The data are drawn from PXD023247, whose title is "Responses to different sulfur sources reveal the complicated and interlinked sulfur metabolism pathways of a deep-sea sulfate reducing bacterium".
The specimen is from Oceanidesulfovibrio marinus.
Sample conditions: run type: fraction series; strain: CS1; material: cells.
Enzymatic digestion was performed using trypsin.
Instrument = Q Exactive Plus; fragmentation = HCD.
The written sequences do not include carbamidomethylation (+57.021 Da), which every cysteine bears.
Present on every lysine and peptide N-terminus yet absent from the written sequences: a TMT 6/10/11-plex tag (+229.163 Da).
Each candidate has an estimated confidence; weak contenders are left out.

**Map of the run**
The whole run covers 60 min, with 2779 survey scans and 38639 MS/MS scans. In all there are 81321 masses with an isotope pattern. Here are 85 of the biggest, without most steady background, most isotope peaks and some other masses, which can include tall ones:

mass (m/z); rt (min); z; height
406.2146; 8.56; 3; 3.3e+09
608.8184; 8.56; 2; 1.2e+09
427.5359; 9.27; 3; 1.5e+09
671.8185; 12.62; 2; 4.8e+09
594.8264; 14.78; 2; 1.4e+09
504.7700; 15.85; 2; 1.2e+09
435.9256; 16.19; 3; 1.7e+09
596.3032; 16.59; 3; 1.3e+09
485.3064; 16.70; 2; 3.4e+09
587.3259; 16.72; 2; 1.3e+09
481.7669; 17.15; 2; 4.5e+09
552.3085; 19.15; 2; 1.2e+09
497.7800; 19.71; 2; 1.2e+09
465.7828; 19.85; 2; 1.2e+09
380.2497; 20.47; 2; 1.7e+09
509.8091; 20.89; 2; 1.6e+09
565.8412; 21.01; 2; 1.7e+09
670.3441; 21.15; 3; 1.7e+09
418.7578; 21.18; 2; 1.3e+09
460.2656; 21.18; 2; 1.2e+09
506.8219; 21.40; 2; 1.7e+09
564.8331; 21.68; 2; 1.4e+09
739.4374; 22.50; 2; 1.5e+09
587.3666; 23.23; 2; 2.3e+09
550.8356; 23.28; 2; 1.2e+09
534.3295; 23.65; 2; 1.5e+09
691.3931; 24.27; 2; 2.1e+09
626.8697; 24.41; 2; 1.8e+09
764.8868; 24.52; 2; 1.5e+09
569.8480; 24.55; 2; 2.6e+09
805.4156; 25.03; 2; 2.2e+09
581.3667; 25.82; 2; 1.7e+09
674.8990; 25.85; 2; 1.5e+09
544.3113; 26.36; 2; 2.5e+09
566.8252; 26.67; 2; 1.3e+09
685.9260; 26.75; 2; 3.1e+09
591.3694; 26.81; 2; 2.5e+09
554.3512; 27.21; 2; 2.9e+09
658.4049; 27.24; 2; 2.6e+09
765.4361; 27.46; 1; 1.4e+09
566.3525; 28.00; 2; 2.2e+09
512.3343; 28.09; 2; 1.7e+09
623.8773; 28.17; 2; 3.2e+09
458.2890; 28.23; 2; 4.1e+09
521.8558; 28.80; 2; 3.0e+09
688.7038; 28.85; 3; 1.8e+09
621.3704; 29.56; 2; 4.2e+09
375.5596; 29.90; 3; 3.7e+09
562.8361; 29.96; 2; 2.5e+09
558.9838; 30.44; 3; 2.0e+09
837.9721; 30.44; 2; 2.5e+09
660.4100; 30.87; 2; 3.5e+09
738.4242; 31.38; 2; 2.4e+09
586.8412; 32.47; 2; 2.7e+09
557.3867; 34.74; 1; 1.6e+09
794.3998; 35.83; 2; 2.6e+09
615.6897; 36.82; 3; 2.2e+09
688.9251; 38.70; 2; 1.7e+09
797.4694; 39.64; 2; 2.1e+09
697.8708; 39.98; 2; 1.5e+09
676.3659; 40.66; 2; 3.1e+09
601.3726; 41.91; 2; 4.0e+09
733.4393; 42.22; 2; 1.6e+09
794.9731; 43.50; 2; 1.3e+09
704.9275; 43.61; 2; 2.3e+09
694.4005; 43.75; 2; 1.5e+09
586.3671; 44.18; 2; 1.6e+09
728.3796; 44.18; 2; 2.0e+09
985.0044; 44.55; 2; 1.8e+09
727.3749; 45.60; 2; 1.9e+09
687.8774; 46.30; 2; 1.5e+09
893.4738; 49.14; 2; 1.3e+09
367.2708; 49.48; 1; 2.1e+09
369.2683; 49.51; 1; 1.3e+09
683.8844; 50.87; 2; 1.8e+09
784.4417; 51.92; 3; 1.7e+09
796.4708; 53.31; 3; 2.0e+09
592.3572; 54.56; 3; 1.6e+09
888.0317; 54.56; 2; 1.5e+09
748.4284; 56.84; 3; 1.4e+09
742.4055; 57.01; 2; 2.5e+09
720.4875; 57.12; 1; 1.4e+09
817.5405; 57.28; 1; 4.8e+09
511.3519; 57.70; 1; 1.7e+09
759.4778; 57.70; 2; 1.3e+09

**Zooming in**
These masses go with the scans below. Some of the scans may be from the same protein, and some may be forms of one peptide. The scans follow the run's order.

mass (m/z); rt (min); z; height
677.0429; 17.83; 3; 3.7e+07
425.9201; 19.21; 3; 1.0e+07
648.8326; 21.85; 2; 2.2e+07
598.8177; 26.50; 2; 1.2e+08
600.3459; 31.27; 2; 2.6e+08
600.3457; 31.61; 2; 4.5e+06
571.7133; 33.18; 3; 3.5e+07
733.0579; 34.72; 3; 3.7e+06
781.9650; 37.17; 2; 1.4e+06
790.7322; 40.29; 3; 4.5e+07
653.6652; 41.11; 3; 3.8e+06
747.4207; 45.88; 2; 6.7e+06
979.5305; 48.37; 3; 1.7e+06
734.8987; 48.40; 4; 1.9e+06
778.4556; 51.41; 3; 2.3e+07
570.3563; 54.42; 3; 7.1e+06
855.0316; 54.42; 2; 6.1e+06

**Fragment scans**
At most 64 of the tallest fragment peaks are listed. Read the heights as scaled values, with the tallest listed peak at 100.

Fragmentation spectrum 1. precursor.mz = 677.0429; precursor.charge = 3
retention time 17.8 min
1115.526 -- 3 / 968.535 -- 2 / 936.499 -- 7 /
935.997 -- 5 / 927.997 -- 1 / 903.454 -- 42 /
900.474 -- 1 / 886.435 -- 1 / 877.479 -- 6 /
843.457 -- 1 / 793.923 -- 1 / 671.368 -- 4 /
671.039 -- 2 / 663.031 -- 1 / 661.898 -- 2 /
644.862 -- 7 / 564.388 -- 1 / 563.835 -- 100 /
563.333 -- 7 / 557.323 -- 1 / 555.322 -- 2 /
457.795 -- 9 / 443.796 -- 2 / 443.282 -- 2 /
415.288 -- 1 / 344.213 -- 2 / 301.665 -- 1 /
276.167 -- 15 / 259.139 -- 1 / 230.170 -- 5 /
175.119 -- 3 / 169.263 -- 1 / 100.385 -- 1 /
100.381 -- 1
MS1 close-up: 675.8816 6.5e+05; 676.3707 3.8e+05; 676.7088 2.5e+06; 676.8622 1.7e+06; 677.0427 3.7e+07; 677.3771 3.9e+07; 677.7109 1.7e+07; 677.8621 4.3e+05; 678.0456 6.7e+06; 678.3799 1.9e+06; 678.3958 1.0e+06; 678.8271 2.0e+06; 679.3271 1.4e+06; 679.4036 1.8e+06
Annotation: y1 (175.12) | tag ion (230.17) | y2-NH3 (259.14) | y2 (276.17) | b1 (344.21) | a2 (415.29) | b2 (443.28) | b4 2+ (457.80) | b6-NH3 2+ (555.32) | b3 (557.32) | b6 2+ (563.84) | b8 2+ (661.90) | prec-H2O 3+ (671.04) | prec-NH3 3+ (671.37) | y12 2+ (793.92) | y13 2+ (843.46) | b12 2+ (877.48) | y8-NH3 (886.44) | y8 (903.45) | b13 2+ (928.00) | y10 (1115.53)
Peptide: NVNKPDPVTNSETR (almost certain)

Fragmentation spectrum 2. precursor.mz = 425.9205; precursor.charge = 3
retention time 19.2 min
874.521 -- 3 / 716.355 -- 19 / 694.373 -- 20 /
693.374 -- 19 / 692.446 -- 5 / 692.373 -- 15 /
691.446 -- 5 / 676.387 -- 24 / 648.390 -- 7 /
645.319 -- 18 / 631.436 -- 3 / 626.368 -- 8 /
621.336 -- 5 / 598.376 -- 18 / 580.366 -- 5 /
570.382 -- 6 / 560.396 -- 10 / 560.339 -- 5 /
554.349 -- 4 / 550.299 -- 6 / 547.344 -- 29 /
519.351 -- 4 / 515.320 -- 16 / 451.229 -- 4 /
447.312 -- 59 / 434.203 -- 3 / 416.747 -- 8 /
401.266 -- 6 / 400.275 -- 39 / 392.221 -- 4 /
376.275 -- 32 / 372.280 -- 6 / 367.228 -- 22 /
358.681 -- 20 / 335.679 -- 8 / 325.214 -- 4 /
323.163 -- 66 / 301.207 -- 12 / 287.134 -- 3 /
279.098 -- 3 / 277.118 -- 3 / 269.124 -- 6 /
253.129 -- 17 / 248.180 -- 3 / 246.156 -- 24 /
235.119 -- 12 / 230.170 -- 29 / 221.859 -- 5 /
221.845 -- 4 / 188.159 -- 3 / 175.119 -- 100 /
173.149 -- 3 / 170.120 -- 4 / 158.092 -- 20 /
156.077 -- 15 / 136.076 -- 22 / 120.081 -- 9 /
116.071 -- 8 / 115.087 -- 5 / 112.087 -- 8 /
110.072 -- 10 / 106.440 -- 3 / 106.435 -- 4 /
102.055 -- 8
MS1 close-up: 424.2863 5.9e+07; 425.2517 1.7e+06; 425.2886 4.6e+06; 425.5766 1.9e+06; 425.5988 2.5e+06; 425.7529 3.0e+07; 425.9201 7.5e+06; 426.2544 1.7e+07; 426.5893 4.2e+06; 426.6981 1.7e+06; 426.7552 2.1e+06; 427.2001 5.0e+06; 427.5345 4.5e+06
Annotation: tag ion (230.17) | y1 (376.28) | y2 (447.31) | y3 (560.40) | y4 (631.44) | b3 (645.32) | b4 (716.36)
Peptide: NWDALAK (highly likely)

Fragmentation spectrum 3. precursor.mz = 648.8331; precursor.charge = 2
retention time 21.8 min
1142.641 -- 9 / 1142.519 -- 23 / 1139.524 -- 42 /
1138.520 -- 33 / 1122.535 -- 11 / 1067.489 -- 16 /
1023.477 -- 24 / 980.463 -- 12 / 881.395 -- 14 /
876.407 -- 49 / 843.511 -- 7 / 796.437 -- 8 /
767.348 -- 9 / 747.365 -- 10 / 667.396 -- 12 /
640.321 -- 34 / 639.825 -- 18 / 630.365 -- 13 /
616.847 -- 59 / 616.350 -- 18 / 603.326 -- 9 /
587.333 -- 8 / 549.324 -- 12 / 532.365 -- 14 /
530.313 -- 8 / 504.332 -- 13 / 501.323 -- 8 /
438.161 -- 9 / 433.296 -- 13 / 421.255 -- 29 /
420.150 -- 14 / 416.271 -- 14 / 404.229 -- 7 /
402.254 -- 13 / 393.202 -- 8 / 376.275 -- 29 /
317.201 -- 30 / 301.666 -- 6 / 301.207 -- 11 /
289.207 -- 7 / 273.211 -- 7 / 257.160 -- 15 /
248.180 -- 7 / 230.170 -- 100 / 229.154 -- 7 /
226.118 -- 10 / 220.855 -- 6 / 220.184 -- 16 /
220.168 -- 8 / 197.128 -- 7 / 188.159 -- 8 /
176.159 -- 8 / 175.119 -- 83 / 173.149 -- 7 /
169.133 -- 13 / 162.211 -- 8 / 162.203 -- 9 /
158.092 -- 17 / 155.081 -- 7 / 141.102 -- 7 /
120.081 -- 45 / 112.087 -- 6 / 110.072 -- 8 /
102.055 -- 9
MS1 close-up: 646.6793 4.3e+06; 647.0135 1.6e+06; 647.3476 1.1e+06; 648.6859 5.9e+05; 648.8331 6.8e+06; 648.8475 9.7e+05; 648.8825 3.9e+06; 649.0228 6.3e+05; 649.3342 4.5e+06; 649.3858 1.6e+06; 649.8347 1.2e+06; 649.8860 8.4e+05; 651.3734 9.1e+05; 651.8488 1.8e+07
Annotation: imm E (102.06) | imm R-NH3 (112.09) | imm F (120.08) | y1-NH3 (158.09) | y1 (175.12) | tag ion (230.17) | y2-NH3 (257.16) | a1 (289.21) | b1 (317.20) | y3-NH3 (404.23) | b2 (416.27) | y3 (421.26) | b3 (530.31) | b4 (587.33) | prec-H2O 2+ (639.83) | prec-NH3 2+ (640.32) | b5 (747.37) | y6 (767.35) | b6 (876.41) | y7 (881.40) | y8 (980.46) | b7 (1023.48) | b8 (1122.54)
Peptide: SVNGCEFVR (almost certain)

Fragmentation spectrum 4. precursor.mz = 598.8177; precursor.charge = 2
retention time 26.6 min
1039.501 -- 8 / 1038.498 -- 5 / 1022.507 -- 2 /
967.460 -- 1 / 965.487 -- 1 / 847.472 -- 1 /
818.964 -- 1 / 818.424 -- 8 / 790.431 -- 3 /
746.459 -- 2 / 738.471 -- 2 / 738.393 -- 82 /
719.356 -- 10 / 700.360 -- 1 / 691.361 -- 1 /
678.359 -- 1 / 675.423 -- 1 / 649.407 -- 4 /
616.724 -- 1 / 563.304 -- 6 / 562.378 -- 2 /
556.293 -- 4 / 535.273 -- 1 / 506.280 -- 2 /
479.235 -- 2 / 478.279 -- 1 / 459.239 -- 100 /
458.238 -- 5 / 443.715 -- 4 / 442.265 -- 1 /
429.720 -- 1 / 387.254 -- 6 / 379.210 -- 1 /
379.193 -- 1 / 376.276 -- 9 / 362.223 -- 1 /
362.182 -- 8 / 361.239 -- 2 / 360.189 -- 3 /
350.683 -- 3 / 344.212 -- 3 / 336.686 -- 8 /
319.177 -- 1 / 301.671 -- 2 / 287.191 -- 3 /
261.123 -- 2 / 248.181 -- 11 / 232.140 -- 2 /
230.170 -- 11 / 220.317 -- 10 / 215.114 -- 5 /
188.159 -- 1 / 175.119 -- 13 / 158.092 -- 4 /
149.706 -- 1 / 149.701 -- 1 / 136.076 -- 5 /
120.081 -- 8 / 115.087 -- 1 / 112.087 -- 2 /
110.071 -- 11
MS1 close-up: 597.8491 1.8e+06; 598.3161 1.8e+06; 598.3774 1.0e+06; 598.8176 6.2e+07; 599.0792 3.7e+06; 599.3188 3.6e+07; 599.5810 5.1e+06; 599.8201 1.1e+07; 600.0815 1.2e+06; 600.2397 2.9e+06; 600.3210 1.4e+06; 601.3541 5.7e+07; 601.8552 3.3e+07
Annotation: imm R-NH3 (112.09) | imm F (120.08) | imm Y (136.08) | y1-NH3 (158.09) | y1 (175.12) | y2-NH3 (215.11) | tag ion (230.17) | y2 (232.14) | internal PY (261.12) | b1 (287.19) | b2 (344.21) | internal PYV (360.19) | y3-NH3 (362.18) | y3 (379.21) | b3 (459.24) | y4 (478.28) | b4 (556.29) | a5 (691.36) | b5 (719.36) | y6 (738.39) | a6 (790.43) | b6 (818.42) | b7 (965.49) | b8 (1022.51)
Peptide: GGDPYVFGR (almost certain)

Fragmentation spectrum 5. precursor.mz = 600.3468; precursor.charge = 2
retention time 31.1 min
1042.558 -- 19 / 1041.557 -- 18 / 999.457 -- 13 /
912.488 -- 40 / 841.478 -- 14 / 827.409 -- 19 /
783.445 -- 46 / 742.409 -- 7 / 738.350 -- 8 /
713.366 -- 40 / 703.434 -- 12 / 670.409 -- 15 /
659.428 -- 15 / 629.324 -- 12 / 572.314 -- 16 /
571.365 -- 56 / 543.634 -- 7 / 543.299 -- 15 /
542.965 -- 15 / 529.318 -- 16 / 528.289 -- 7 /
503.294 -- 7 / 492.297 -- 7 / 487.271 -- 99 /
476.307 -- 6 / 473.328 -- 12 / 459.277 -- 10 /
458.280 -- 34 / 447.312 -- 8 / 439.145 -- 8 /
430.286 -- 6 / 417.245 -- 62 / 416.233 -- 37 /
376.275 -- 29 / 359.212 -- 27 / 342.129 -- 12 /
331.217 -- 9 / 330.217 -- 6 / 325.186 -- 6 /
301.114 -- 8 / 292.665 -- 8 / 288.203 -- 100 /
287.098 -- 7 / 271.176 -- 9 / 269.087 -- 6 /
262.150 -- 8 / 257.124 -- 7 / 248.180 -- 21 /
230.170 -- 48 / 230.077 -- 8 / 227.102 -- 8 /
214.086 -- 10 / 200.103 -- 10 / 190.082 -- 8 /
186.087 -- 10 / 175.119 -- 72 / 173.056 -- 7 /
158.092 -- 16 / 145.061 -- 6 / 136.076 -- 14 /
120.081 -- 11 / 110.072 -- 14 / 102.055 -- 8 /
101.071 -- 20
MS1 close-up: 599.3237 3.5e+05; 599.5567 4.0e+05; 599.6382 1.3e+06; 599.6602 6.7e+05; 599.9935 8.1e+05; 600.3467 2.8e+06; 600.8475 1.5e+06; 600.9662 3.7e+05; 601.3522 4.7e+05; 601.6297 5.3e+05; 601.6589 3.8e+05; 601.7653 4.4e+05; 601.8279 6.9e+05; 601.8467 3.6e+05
Annotation: imm E (102.06) | y1-NH3 (158.09) | y1 (175.12) | tag ion (230.17) | y2-NH3 (271.18) | y2 (288.20) | a1 (331.22) | internal PDE (342.13) | b1 (359.21) | y3 (417.25) | a2 (430.29) | b2 (458.28) | b3 (571.37) | y5 (629.32) | y6 (742.41) | b5 (783.45) | y7 (841.48) | b6 (912.49)
Peptide: EVLPDELR (almost certain)

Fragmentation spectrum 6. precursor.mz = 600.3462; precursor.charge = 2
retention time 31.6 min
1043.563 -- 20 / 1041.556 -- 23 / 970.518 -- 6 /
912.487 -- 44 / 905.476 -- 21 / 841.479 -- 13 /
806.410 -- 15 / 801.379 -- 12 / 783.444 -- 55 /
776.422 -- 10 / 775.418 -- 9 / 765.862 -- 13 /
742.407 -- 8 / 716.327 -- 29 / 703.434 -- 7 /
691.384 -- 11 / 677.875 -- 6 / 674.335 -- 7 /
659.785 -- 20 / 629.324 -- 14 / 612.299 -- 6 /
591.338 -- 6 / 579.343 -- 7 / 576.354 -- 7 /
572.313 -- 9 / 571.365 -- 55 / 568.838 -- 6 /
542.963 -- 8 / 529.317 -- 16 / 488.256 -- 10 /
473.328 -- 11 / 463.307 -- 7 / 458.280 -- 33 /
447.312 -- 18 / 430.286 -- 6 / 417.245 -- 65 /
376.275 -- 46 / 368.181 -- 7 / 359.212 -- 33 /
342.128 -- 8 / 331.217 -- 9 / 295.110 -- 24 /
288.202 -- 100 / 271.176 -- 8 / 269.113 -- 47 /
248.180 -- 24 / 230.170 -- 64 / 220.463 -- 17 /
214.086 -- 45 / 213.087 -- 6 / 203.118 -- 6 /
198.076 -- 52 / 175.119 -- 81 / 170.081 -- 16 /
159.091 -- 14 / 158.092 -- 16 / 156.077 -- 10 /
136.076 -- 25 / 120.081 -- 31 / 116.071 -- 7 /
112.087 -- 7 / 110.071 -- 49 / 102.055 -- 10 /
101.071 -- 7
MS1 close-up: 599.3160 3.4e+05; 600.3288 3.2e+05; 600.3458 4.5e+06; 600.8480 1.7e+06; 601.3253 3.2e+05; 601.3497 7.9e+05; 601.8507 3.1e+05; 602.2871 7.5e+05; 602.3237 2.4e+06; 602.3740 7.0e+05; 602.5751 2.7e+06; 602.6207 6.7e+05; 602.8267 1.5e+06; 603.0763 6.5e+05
Same precursor as scan 5. Shared peaks include scan 5's b5, b6, y1, y2, y3, y5, y6 and y7.
Annotation: imm E (102.06) | imm R-NH3 (112.09) | y1-NH3 (158.09) | y1 (175.12) | tag ion (230.17) | y2-NH3 (271.18) | y2 (288.20) | a1 (331.22) | internal PDE (342.13) | b1 (359.21) | y3 (417.25) | a2 (430.29) | b2 (458.28) | b3 (571.37) | prec-H2O 2+ (591.34) | y5-NH3 (612.30) | y5 (629.32) | y6 (742.41) | b5 (783.44) | y7 (841.48) | b6 (912.49)
Peptide: EVLPDELR (almost certain)

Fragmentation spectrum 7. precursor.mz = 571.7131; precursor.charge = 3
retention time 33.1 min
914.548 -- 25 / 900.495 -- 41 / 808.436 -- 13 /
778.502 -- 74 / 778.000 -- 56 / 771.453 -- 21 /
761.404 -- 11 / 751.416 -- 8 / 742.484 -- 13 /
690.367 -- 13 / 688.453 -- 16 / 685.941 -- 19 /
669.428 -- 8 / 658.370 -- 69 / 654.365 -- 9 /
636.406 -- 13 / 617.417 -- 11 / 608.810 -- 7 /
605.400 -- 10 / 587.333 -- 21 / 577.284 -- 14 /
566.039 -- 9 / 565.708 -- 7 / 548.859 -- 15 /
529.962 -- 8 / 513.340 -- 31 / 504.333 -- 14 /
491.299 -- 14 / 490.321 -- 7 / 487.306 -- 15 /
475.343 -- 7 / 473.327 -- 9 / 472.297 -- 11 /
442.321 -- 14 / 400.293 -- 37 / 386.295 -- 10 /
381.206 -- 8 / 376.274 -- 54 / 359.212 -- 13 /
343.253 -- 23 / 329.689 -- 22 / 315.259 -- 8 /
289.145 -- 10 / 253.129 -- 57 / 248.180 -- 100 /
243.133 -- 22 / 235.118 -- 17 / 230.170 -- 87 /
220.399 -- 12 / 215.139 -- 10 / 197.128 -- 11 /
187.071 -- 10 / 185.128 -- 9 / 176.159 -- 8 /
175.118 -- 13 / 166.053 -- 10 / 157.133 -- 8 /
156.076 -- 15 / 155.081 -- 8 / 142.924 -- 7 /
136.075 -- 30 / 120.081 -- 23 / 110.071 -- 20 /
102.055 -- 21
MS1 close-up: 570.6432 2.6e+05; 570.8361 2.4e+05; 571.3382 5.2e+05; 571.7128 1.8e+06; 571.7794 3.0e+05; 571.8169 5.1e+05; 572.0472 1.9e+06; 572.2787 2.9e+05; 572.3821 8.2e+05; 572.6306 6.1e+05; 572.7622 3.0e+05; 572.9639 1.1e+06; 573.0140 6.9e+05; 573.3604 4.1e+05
Annotation: imm E (102.06) | tag ion (230.17) | a1 (315.26) | b1 (343.25) | y1 (376.27) | b3 2+ (400.29) | b2 (442.32) | y2-NH3 (487.31) | y2 (504.33) | b5 2+ (513.34) | b6 2+ (548.86) | prec-H2O 3+ (565.71) | prec-NH3 3+ (566.04) | b7 2+ (605.40) | y3 (617.42) | y7 2+ (636.41) | b8 2+ (669.43) | y8 2+ (685.94) | y4 (688.45) | y6 (914.55)
Peptide: LVKPEALQK (almost certain)

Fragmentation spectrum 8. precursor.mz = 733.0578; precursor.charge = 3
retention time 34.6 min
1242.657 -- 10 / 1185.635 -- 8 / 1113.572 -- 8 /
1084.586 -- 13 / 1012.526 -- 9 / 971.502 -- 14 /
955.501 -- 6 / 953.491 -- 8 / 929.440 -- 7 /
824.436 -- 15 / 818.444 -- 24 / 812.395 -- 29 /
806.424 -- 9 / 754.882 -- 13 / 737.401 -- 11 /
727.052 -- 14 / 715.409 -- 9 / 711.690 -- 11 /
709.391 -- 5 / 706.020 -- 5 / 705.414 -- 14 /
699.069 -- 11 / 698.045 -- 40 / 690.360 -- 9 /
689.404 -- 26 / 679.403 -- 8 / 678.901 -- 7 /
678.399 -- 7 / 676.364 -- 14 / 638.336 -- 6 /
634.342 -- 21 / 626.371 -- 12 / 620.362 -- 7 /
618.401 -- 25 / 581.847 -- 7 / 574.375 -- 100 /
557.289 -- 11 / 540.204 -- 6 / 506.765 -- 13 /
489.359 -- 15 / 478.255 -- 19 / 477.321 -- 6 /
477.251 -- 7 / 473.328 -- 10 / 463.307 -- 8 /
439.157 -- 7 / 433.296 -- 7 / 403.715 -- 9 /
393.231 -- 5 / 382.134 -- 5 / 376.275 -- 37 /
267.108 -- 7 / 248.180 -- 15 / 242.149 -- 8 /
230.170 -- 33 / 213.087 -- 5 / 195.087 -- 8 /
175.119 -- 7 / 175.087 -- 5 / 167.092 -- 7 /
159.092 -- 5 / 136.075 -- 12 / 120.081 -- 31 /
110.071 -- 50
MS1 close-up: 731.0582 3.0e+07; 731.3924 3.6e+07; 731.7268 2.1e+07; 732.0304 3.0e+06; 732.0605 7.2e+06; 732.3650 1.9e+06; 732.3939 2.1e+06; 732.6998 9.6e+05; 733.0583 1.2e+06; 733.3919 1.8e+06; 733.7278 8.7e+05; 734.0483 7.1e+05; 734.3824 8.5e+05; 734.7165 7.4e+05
Annotation: imm H (110.07) | imm F (120.08) | imm Y (136.08) | internal GH-CO (167.09) | internal GH (195.09) | internal DP (213.09) | tag ion (230.17) | internal HE (267.11) | y1 (376.28) | internal HED (382.13) | b1 (393.23) | internal GHED (439.16) | y2 (477.32) | y6 2+ (478.26) | y7 2+ (506.77) | y8 2+ (557.29) | y3 (574.38) | b4 (638.34) | y4 (689.40) | b11 2+ (690.36) | prec-H2O 3+ (727.05) | b5 (737.40) | b12 2+ (754.88) | b6-H2O (806.42) | b13 2+ (812.40) | y5 (818.44) | b6 (824.44) | b7-H2O (953.49) | y6 (955.50) | b7 (971.50) | y7 (1012.53) | b8 (1084.59) | y8 (1113.57) | b9 (1185.64) | b10 (1242.66)
Peptide: YASSVSFITGHEDPTK (almost certain)

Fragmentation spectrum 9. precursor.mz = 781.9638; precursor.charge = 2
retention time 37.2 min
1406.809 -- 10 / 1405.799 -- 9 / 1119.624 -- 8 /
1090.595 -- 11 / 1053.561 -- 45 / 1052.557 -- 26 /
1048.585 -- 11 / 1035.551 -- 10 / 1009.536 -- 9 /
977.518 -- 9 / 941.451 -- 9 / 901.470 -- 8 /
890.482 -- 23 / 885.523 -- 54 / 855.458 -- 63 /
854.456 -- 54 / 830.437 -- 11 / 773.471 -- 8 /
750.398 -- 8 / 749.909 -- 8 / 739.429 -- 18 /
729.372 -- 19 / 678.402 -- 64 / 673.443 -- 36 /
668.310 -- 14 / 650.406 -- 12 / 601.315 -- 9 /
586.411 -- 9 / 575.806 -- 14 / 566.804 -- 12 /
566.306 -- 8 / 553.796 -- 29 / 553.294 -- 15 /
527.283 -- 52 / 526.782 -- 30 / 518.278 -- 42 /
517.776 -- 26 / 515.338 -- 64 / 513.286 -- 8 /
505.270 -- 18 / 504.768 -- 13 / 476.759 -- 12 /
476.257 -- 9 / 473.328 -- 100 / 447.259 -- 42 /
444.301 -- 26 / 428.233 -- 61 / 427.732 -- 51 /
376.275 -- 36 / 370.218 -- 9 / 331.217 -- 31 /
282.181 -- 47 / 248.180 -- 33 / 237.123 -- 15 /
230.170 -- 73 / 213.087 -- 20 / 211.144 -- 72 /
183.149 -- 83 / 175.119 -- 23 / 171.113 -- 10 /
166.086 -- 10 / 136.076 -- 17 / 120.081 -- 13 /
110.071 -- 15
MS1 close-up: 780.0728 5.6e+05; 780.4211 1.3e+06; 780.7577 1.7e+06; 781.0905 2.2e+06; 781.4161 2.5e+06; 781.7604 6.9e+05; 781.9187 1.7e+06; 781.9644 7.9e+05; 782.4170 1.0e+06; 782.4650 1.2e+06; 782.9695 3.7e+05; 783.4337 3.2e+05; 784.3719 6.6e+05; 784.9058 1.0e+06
Annotation: imm Y (136.08) | tag ion (230.17) | b1 (331.22) | y1 (376.28) | b2 (444.30) | y2 (473.33) | b3 (515.34) | y3 (586.41) | a4 (650.41) | y4 (673.44) | b4 (678.40) | y6 (885.52) | b6 (890.48) | b7 (977.52) | y7 (1048.59) | b8 (1090.60) | y8 (1119.62)
Peptide: TIAYPDSLPK (almost certain)

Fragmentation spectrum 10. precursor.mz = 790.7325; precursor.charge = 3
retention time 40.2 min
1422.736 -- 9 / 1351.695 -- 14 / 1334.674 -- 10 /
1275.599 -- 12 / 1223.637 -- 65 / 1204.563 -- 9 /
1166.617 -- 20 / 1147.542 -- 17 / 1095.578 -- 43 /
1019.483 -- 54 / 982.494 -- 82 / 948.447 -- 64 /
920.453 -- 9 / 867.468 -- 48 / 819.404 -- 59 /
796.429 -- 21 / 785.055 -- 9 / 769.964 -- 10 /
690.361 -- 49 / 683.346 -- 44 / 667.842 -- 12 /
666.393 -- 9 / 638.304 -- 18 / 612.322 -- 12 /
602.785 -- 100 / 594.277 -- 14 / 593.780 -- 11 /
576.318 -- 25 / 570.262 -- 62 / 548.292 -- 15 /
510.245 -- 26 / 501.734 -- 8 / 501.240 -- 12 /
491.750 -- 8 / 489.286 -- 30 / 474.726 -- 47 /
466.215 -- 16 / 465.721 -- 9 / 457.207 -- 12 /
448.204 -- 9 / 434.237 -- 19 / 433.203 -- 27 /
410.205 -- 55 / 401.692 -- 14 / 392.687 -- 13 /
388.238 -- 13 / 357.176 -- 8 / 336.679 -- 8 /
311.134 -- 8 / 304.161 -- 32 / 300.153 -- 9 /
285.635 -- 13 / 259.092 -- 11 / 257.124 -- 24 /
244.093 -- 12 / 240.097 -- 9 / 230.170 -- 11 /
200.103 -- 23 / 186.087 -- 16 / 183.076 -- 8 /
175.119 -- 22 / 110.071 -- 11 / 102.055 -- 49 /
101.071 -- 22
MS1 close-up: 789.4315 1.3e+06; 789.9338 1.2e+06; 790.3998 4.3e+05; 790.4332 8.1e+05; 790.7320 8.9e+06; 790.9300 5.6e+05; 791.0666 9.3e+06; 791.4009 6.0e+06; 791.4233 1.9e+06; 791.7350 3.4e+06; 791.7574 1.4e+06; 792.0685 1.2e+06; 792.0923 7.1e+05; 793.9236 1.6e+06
Annotation: imm Q (101.07) | imm E (102.06) | imm H (110.07) | y1 (175.12) | internal QG (186.09) | internal AQ (200.10) | tag ion (230.17) | internal NE (244.09) | internal AQG (257.12) | internal EE (259.09) | y4 2+ (285.64) | internal AID (300.15) | y2 (304.16) | internal GAID (357.18) | b2 (388.24) | y3 (433.20) | y7 2+ (434.24) | b3 (489.29) | y8 2+ (491.75) | y9 2+ (548.29) | y4 (570.26) | b4 (576.32) | y11 2+ (612.32) | y12-NH3 2+ (667.84) | y5 (683.35) | b5 (690.36) | prec-NH3 3+ (785.06) | y6 (796.43) | b6 (819.40) | y7 (867.47) | a7 (920.45) | b7 (948.45) | y8 (982.49) | b8 (1019.48) | y9 (1095.58) | b9 (1147.54) | y10 (1166.62) | b10 (1204.56) | y11 (1223.64) | b11 (1275.60) | y12-NH3 (1334.67) | y12 (1351.70) | y13 (1422.74)
Peptide: SATSNEEAQGAIDALLHEER (almost certain)

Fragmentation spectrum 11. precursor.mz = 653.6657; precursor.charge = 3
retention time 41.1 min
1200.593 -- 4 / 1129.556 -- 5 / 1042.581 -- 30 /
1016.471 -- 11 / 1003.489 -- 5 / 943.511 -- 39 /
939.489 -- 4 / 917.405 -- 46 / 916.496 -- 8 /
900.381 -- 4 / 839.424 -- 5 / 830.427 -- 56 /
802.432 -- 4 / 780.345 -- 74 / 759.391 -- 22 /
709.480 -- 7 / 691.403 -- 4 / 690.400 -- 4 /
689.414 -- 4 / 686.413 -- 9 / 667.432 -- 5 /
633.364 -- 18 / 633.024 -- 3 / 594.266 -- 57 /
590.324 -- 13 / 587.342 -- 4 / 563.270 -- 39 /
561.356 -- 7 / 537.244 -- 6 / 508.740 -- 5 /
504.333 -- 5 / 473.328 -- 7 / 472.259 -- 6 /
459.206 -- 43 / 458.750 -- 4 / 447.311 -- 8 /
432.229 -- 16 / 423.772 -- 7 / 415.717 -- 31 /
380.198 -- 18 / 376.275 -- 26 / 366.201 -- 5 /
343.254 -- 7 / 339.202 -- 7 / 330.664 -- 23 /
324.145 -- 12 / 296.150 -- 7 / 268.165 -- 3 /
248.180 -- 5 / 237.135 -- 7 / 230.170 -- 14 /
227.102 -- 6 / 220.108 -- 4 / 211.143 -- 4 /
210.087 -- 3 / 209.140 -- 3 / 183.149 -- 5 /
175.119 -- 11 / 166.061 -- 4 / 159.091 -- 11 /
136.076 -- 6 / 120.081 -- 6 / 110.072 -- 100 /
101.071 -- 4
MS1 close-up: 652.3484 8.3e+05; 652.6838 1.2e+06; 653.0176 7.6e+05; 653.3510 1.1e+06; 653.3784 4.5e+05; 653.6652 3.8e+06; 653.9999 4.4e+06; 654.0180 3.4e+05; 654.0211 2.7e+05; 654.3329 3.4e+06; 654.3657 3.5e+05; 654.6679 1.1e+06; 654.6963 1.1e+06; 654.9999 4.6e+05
Annotation: imm H (110.07) | imm W (159.09) | y1 (175.12) | internal VH-CO (209.14) | y3-NH3 2+ (210.09) | tag ion (230.17) | internal VH (237.14) | internal PVA (268.17) | internal HW-CO (296.15) | internal HW (324.15) | b2 (432.23) | y7 2+ (459.21) | y8 2+ (508.74) | y4 (537.24) | b3 (563.27) | b9 2+ (590.32) | y5 (594.27) | b5 (759.39) | y6 (780.35) | a6 (802.43) | b6 (830.43) | y7-NH3 (900.38) | y7 (917.41) | b7 (943.51) | y8 (1016.47) | b8 (1042.58) | y9 (1129.56) | y10 (1200.59)
Peptide: SDMPVALVHWGTTCR (almost certain)

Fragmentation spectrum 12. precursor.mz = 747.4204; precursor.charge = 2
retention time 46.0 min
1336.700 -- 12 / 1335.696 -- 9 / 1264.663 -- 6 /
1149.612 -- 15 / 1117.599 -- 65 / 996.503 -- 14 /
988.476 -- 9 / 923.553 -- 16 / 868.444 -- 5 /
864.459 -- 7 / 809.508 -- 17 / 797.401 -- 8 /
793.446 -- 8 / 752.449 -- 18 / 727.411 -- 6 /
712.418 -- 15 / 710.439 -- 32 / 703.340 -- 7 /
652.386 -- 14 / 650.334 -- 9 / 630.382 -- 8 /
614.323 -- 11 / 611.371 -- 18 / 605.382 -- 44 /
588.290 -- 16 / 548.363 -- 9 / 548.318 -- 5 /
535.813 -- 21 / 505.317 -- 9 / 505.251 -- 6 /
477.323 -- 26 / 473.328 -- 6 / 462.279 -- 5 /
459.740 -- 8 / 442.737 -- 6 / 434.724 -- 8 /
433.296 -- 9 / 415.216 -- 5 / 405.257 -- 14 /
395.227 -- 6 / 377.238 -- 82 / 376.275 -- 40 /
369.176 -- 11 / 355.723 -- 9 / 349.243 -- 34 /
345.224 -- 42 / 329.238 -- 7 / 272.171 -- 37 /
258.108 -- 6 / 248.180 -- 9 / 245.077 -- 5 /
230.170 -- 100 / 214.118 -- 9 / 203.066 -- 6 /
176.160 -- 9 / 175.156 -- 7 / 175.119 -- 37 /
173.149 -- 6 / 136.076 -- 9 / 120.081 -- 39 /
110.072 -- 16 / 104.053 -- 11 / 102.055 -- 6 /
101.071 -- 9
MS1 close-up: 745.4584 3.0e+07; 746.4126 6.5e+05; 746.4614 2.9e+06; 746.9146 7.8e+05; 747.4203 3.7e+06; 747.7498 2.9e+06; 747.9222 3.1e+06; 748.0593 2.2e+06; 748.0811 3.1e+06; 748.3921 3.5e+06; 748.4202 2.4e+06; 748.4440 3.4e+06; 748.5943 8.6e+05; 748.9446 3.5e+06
Annotation: imm F (120.08) | imm Y (136.08) | y1 (175.12) | tag ion (230.17) | y3 (345.22) | a1 (349.24) | b1 (377.24) | b4 (630.38) | b5 (793.45) | y8 (864.46) | y11 (1117.60) | b9 (1149.61)
Peptide: FPGVYLAGDVAR (highly likely)
Apparently also in the isolation window: TFGDFAQLASEGHFEK, 3+, precursor 748.06. Ions: y1 (376.28) | y2 (505.32) | b4 (650.33) | y3 (652.39) | b5 (797.40) | b6 (868.44) | b7 (996.50)

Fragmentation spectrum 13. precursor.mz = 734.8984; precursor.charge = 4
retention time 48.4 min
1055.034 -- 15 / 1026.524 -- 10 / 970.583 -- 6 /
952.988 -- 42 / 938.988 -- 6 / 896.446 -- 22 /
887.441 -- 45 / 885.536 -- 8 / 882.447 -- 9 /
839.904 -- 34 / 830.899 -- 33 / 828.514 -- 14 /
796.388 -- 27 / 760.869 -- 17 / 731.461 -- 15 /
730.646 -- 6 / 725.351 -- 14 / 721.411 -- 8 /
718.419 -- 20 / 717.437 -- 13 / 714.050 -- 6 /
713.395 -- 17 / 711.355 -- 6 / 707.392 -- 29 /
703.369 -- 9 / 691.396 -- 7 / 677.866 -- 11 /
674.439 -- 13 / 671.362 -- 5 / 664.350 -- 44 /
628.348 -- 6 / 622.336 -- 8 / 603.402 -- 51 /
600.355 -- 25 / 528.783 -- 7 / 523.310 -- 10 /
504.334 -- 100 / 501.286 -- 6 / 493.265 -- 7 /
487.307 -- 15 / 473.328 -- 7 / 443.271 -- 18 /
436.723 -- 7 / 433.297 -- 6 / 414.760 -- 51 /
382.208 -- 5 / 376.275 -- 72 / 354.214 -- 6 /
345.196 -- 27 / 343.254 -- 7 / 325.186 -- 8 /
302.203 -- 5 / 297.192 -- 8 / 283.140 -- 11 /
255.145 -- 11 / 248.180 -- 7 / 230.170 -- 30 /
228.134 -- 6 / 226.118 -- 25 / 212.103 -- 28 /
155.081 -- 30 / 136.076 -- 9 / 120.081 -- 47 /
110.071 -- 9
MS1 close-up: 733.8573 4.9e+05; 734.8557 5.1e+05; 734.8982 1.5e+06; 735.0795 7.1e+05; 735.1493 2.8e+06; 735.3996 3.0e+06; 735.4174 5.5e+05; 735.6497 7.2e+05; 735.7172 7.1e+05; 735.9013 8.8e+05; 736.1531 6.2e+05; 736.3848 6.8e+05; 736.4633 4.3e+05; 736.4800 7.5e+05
Annotation: imm H (110.07) | imm F (120.08) | imm Y (136.08) | internal GP (155.08) | internal GPG (212.10) | internal PGA (226.12) | internal VQ (228.13) | tag ion (230.17) | internal GPGA (283.14) | y3 2+ (302.20) | internal PGAV (325.19) | y1 (376.28) | y6 2+ (414.76) | y7 2+ (443.27) | y2-NH3 (487.31) | y2 (504.33) | y3 (603.40) | b4 (622.34) | y4 (674.44) | b5 (721.41) | b11 2+ (725.35) | prec-NH3 4+ (730.65) | y5 (731.46) | b12 2+ (760.87) | b13 2+ (796.39) | y6 (828.51) | b14-H2O 2+ (830.90) | b14 2+ (839.90) | y7 (885.54) | b15-H2O 2+ (887.44) | b15 2+ (896.45) | b16 2+ (952.99) | b17 2+ (1026.52) | b18 2+ (1055.03)
Peptide: SSAFVQQYGDHAASLLFGPGAVQK (almost certain)

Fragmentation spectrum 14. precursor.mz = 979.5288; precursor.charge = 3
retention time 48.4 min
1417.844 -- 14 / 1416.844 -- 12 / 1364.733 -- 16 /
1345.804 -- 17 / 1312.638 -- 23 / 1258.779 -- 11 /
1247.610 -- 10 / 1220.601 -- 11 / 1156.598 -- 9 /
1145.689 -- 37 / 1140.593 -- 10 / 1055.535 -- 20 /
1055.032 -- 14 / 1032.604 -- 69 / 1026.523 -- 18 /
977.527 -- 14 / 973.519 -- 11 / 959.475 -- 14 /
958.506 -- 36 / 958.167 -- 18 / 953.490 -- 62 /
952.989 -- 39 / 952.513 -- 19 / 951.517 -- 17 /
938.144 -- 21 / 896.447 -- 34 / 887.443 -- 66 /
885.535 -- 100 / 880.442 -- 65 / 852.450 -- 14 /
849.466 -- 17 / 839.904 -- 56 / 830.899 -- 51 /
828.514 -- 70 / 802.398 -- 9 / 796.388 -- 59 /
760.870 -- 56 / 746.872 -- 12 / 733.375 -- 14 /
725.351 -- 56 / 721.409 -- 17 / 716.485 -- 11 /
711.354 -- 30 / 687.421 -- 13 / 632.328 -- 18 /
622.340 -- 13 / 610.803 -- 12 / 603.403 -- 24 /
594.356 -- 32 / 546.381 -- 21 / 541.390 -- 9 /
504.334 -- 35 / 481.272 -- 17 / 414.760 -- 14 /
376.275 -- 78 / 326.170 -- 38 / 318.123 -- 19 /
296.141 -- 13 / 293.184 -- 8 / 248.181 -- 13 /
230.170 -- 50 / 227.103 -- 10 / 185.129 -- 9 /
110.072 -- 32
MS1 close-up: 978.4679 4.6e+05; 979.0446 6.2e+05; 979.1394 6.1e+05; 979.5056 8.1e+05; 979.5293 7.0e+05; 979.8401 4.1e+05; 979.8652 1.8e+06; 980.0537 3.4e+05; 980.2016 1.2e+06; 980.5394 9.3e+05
Same neutral mass as scan 13, in a different charge state and at about the same time. The peaks in common include scan 13's b17 2+, b18 2+, y1, y2, y3, y6, y6 2+ and y7.
Annotation: imm H (110.07) | tag ion (230.17) | y1 (376.28) | y6 2+ (414.76) | y2 (504.33) | y3 (603.40) | b4 (622.34) | b5 (721.41) | b11 2+ (725.35) | b12 2+ (760.87) | b13 2+ (796.39) | y6 (828.51) | b14-H2O 2+ (830.90) | b14 2+ (839.90) | b6 (849.47) | y7 (885.54) | b15-H2O 2+ (887.44) | b15 2+ (896.45) | b16 2+ (952.99) | b16 2+ M+1 (953.49) | prec-H2O 3+ (973.52) | b7 (977.53) | b17 2+ (1026.52) | y8 (1032.60) | b18 2+ (1055.03) | b18 2+ M+1 (1055.54) | b8 (1140.59) | y9 (1145.69) | y10 (1258.78) | b10 (1312.64) | y11 (1345.80) | y12 (1416.84) | y12 M+1 (1417.84)
Peptide: SSAFVQQYGDHAASLLFGPGAVQK (almost certain)

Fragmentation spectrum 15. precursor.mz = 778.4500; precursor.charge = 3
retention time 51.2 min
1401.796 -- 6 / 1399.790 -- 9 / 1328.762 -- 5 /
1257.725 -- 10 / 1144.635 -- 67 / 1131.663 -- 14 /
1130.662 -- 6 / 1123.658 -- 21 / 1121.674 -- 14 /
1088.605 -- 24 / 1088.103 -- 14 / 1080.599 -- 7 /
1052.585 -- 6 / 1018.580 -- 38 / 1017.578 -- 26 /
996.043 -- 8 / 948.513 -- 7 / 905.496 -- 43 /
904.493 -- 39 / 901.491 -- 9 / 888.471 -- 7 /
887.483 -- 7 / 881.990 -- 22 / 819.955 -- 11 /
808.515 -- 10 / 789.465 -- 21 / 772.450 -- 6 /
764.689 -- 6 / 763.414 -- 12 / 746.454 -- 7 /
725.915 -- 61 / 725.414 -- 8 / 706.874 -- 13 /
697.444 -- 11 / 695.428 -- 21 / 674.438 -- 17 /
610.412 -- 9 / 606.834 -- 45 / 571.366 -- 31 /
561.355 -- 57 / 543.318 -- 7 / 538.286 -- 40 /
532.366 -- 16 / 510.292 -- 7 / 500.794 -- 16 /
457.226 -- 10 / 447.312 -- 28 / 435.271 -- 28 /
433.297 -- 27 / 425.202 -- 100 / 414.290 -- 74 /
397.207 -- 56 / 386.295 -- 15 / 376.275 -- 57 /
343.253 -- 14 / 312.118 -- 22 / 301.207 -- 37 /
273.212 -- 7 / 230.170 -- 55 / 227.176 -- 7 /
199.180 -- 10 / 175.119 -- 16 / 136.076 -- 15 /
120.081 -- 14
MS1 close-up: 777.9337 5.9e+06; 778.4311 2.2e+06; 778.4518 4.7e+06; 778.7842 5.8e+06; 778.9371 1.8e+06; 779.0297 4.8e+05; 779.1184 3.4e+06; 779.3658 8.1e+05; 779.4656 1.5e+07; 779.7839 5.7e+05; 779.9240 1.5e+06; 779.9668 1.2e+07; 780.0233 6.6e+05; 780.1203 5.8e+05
Annotation: imm Y (136.08) | tag ion (230.17) | b1 (343.25) | y1 (376.28) | y2 (433.30) | b6 2+ (500.79) | y3 (532.37) | b3 (571.37) | b8 2+ (606.83) | y4 (695.43) | b10 2+ (706.87) | b11 2+ (763.41) | prec-H2O 3+ (772.45) | y5 (808.52) | b12 2+ (819.96) | y13 2+ (881.99) | b13 2+ (901.49) | y15 2+ (996.04) | b7-NH3 (1080.60) | y8 (1121.67)
Peptide: LLDLCRPDAEILYVGK (almost certain)

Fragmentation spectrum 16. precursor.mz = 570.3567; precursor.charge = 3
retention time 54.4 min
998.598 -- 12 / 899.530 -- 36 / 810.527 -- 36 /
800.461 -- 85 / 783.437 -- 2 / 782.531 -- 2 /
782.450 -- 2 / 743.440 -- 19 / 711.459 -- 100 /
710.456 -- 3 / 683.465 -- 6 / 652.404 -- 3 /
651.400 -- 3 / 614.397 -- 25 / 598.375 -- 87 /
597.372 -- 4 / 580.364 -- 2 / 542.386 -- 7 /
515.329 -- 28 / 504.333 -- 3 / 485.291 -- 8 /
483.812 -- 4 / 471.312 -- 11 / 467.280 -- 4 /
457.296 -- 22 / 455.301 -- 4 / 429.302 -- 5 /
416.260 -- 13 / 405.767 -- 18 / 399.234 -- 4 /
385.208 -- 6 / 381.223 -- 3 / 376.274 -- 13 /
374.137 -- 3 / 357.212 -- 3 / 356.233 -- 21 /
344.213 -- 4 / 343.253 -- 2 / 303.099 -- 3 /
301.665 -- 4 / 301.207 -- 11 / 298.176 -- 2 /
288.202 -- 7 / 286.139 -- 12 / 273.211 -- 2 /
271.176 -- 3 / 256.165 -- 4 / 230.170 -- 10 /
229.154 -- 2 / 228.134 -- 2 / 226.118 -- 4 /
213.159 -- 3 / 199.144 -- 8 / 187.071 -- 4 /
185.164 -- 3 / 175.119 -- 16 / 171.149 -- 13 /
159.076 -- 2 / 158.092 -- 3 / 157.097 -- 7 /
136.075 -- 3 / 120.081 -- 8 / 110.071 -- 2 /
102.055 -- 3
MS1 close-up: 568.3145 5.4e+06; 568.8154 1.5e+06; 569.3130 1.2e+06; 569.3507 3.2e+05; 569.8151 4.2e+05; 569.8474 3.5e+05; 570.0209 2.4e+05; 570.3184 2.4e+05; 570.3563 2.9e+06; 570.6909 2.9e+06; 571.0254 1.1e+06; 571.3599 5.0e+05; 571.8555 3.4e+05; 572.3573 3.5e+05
Annotation: imm E (102.06) | internal VG (157.10) | y1-NH3 (158.09) | internal GE-CO (159.08) | internal VV-CO (171.15) | y1 (175.12) | internal IV-CO (185.16) | internal GE (187.07) | internal VV (199.14) | internal IV (213.16) | internal VQ (228.13) | tag ion (230.17) | internal VVG (256.17) | y2-NH3 (271.18) | a1 (273.21) | internal VGE (286.14) | y2 (288.20) | internal PSL (298.18) | b1 (301.21) | internal VVGE (385.21) | y3-NH3 (399.23) | y3 (416.26) | a3 (457.30) | b3-H2O (467.28) | b3 (485.29) | y4 (515.33) | b4-H2O (580.36) | y5-NH3 (597.37) | b4 (598.38) | y5 (614.40) | a5 (683.47) | b5 (711.46) | y6 (743.44) | y7-H2O (782.45) | a6 (782.53) | y7-NH3 (783.44) | y7 (800.46) | b6 (810.53) | y8 (899.53) | y9 (998.60)
Peptide: APSLIVVGEVVQLR (almost certain)

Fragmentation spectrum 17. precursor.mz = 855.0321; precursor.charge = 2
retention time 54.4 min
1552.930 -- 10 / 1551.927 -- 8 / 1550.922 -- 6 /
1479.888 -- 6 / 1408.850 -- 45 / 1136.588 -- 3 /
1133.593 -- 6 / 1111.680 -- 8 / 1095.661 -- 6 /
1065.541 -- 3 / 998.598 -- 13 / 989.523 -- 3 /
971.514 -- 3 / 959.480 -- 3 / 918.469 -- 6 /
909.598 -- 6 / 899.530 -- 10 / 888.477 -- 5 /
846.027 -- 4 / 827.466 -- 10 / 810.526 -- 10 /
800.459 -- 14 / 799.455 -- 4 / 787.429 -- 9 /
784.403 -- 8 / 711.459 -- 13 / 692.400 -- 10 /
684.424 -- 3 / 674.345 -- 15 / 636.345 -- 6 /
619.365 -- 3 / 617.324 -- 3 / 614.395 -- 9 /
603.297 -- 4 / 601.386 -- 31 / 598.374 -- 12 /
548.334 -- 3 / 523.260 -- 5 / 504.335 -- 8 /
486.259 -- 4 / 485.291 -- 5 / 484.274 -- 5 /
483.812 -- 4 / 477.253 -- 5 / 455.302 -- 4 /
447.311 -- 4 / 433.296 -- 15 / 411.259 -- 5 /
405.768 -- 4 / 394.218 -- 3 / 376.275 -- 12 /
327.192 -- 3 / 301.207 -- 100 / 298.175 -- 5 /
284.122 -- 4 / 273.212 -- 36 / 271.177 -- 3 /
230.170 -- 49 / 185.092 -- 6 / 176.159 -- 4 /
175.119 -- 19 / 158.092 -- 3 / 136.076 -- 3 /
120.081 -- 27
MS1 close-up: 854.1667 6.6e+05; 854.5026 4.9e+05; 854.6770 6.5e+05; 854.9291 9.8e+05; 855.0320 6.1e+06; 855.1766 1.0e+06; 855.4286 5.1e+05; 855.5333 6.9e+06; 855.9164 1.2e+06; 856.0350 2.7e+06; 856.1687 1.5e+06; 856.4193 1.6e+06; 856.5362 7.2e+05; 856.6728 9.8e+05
The same neutral mass as scan 16, at another charge and at about the same time. The peaks in common include scan 16's b4, b5, b6, y1, y5, y7, y8 and y9.
Annotation: y1-NH3 (158.09) | y1 (175.12) | internal PS (185.09) | tag ion (230.17) | y2-NH3 (271.18) | a1 (273.21) | internal PSL (298.18) | b1 (301.21) | internal PSLI (411.26) | b3 (485.29) | b4 (598.37) | y5 (614.40) | b5 (711.46) | y7 (800.46) | b6 (810.53) | prec-H2O 2+ (846.03) | y8 (899.53) | b7 (909.60) | y9 (998.60) | b9 (1095.66) | y10 (1111.68) | y13 (1408.85)
Peptide: APSLIVVGEVVQLR (almost certain)
Apparently also in the isolation window: AIAAGADCVM[+15.9949]IGSLFAGTDESPGETILYQGR, 4+, precursor 854.67. Ions: y4 (523.26) | y5 (636.35) | b6 (684.42) | b8 (959.48) | y10 (1133.59)

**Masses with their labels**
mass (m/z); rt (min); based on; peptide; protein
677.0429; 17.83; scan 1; NVNKPDPVTNSETR; Rap1a immunity protein domain-containing protein (A0ABX6NEF2)
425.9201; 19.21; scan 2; NWDALAK; cobA
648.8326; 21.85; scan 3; SVNGCEFVR; Rap1a immunity protein domain-containing protein (A0ABX6NEF2)
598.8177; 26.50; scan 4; GGDPYVFGR; cobA
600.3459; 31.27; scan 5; EVLPDELR; cobA
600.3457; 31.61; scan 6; EVLPDELR; cobA
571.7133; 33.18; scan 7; LVKPEALQK; cobA
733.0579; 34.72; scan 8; YASSVSFITGHEDPTK; cobA
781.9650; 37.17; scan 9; TIAYPDSLPK; acs
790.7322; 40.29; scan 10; SATSNEEAQGAIDALLHEER; acs
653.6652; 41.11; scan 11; SDMPVALVHWGTTCR; cobA
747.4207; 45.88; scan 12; FPGVYLAGDVAR; acs
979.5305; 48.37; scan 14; SSAFVQQYGDHAASLLFGPGAVQK; Rap1a immunity protein domain-containing protein (A0ABX6NEF2)
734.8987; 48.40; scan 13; SSAFVQQYGDHAASLLFGPGAVQK; Rap1a immunity protein domain-containing protein (A0ABX6NEF2)
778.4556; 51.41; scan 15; LLDLCRPDAEILYVGK; cobA
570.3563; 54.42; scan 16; APSLIVVGEVVQLR; cobA
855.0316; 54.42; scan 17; APSLIVVGEVVQLR; cobA

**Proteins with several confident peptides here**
- Scans 1, 3, 13 and 14: 3 peptides of Rap1a immunity protein domain-containing protein (E8L03_08585, A0ABX6NEF2). These scans cover residues 56-64, 92-115 and 162-175 of its 181 residues.
- Scans 2, 4, 5, 6, 7, 8, 11, 15, 16 and 17: 8 peptides of uroporphyrinogen-III C-methyltransferase (cobA, A0ABX6NLR4). These scans cover residues 40-55, 86-94, 134-149, 155-161, 189-203, 225-238, 391-398 and 448-456 of its 505 residues.
- Scans 9, 10 and 12: 3 peptides of Acetate--CoA ligase (acs, A0ABX6NGL9). These scans cover residues 14-33, 516-527 and 619-628 of its 656 residues.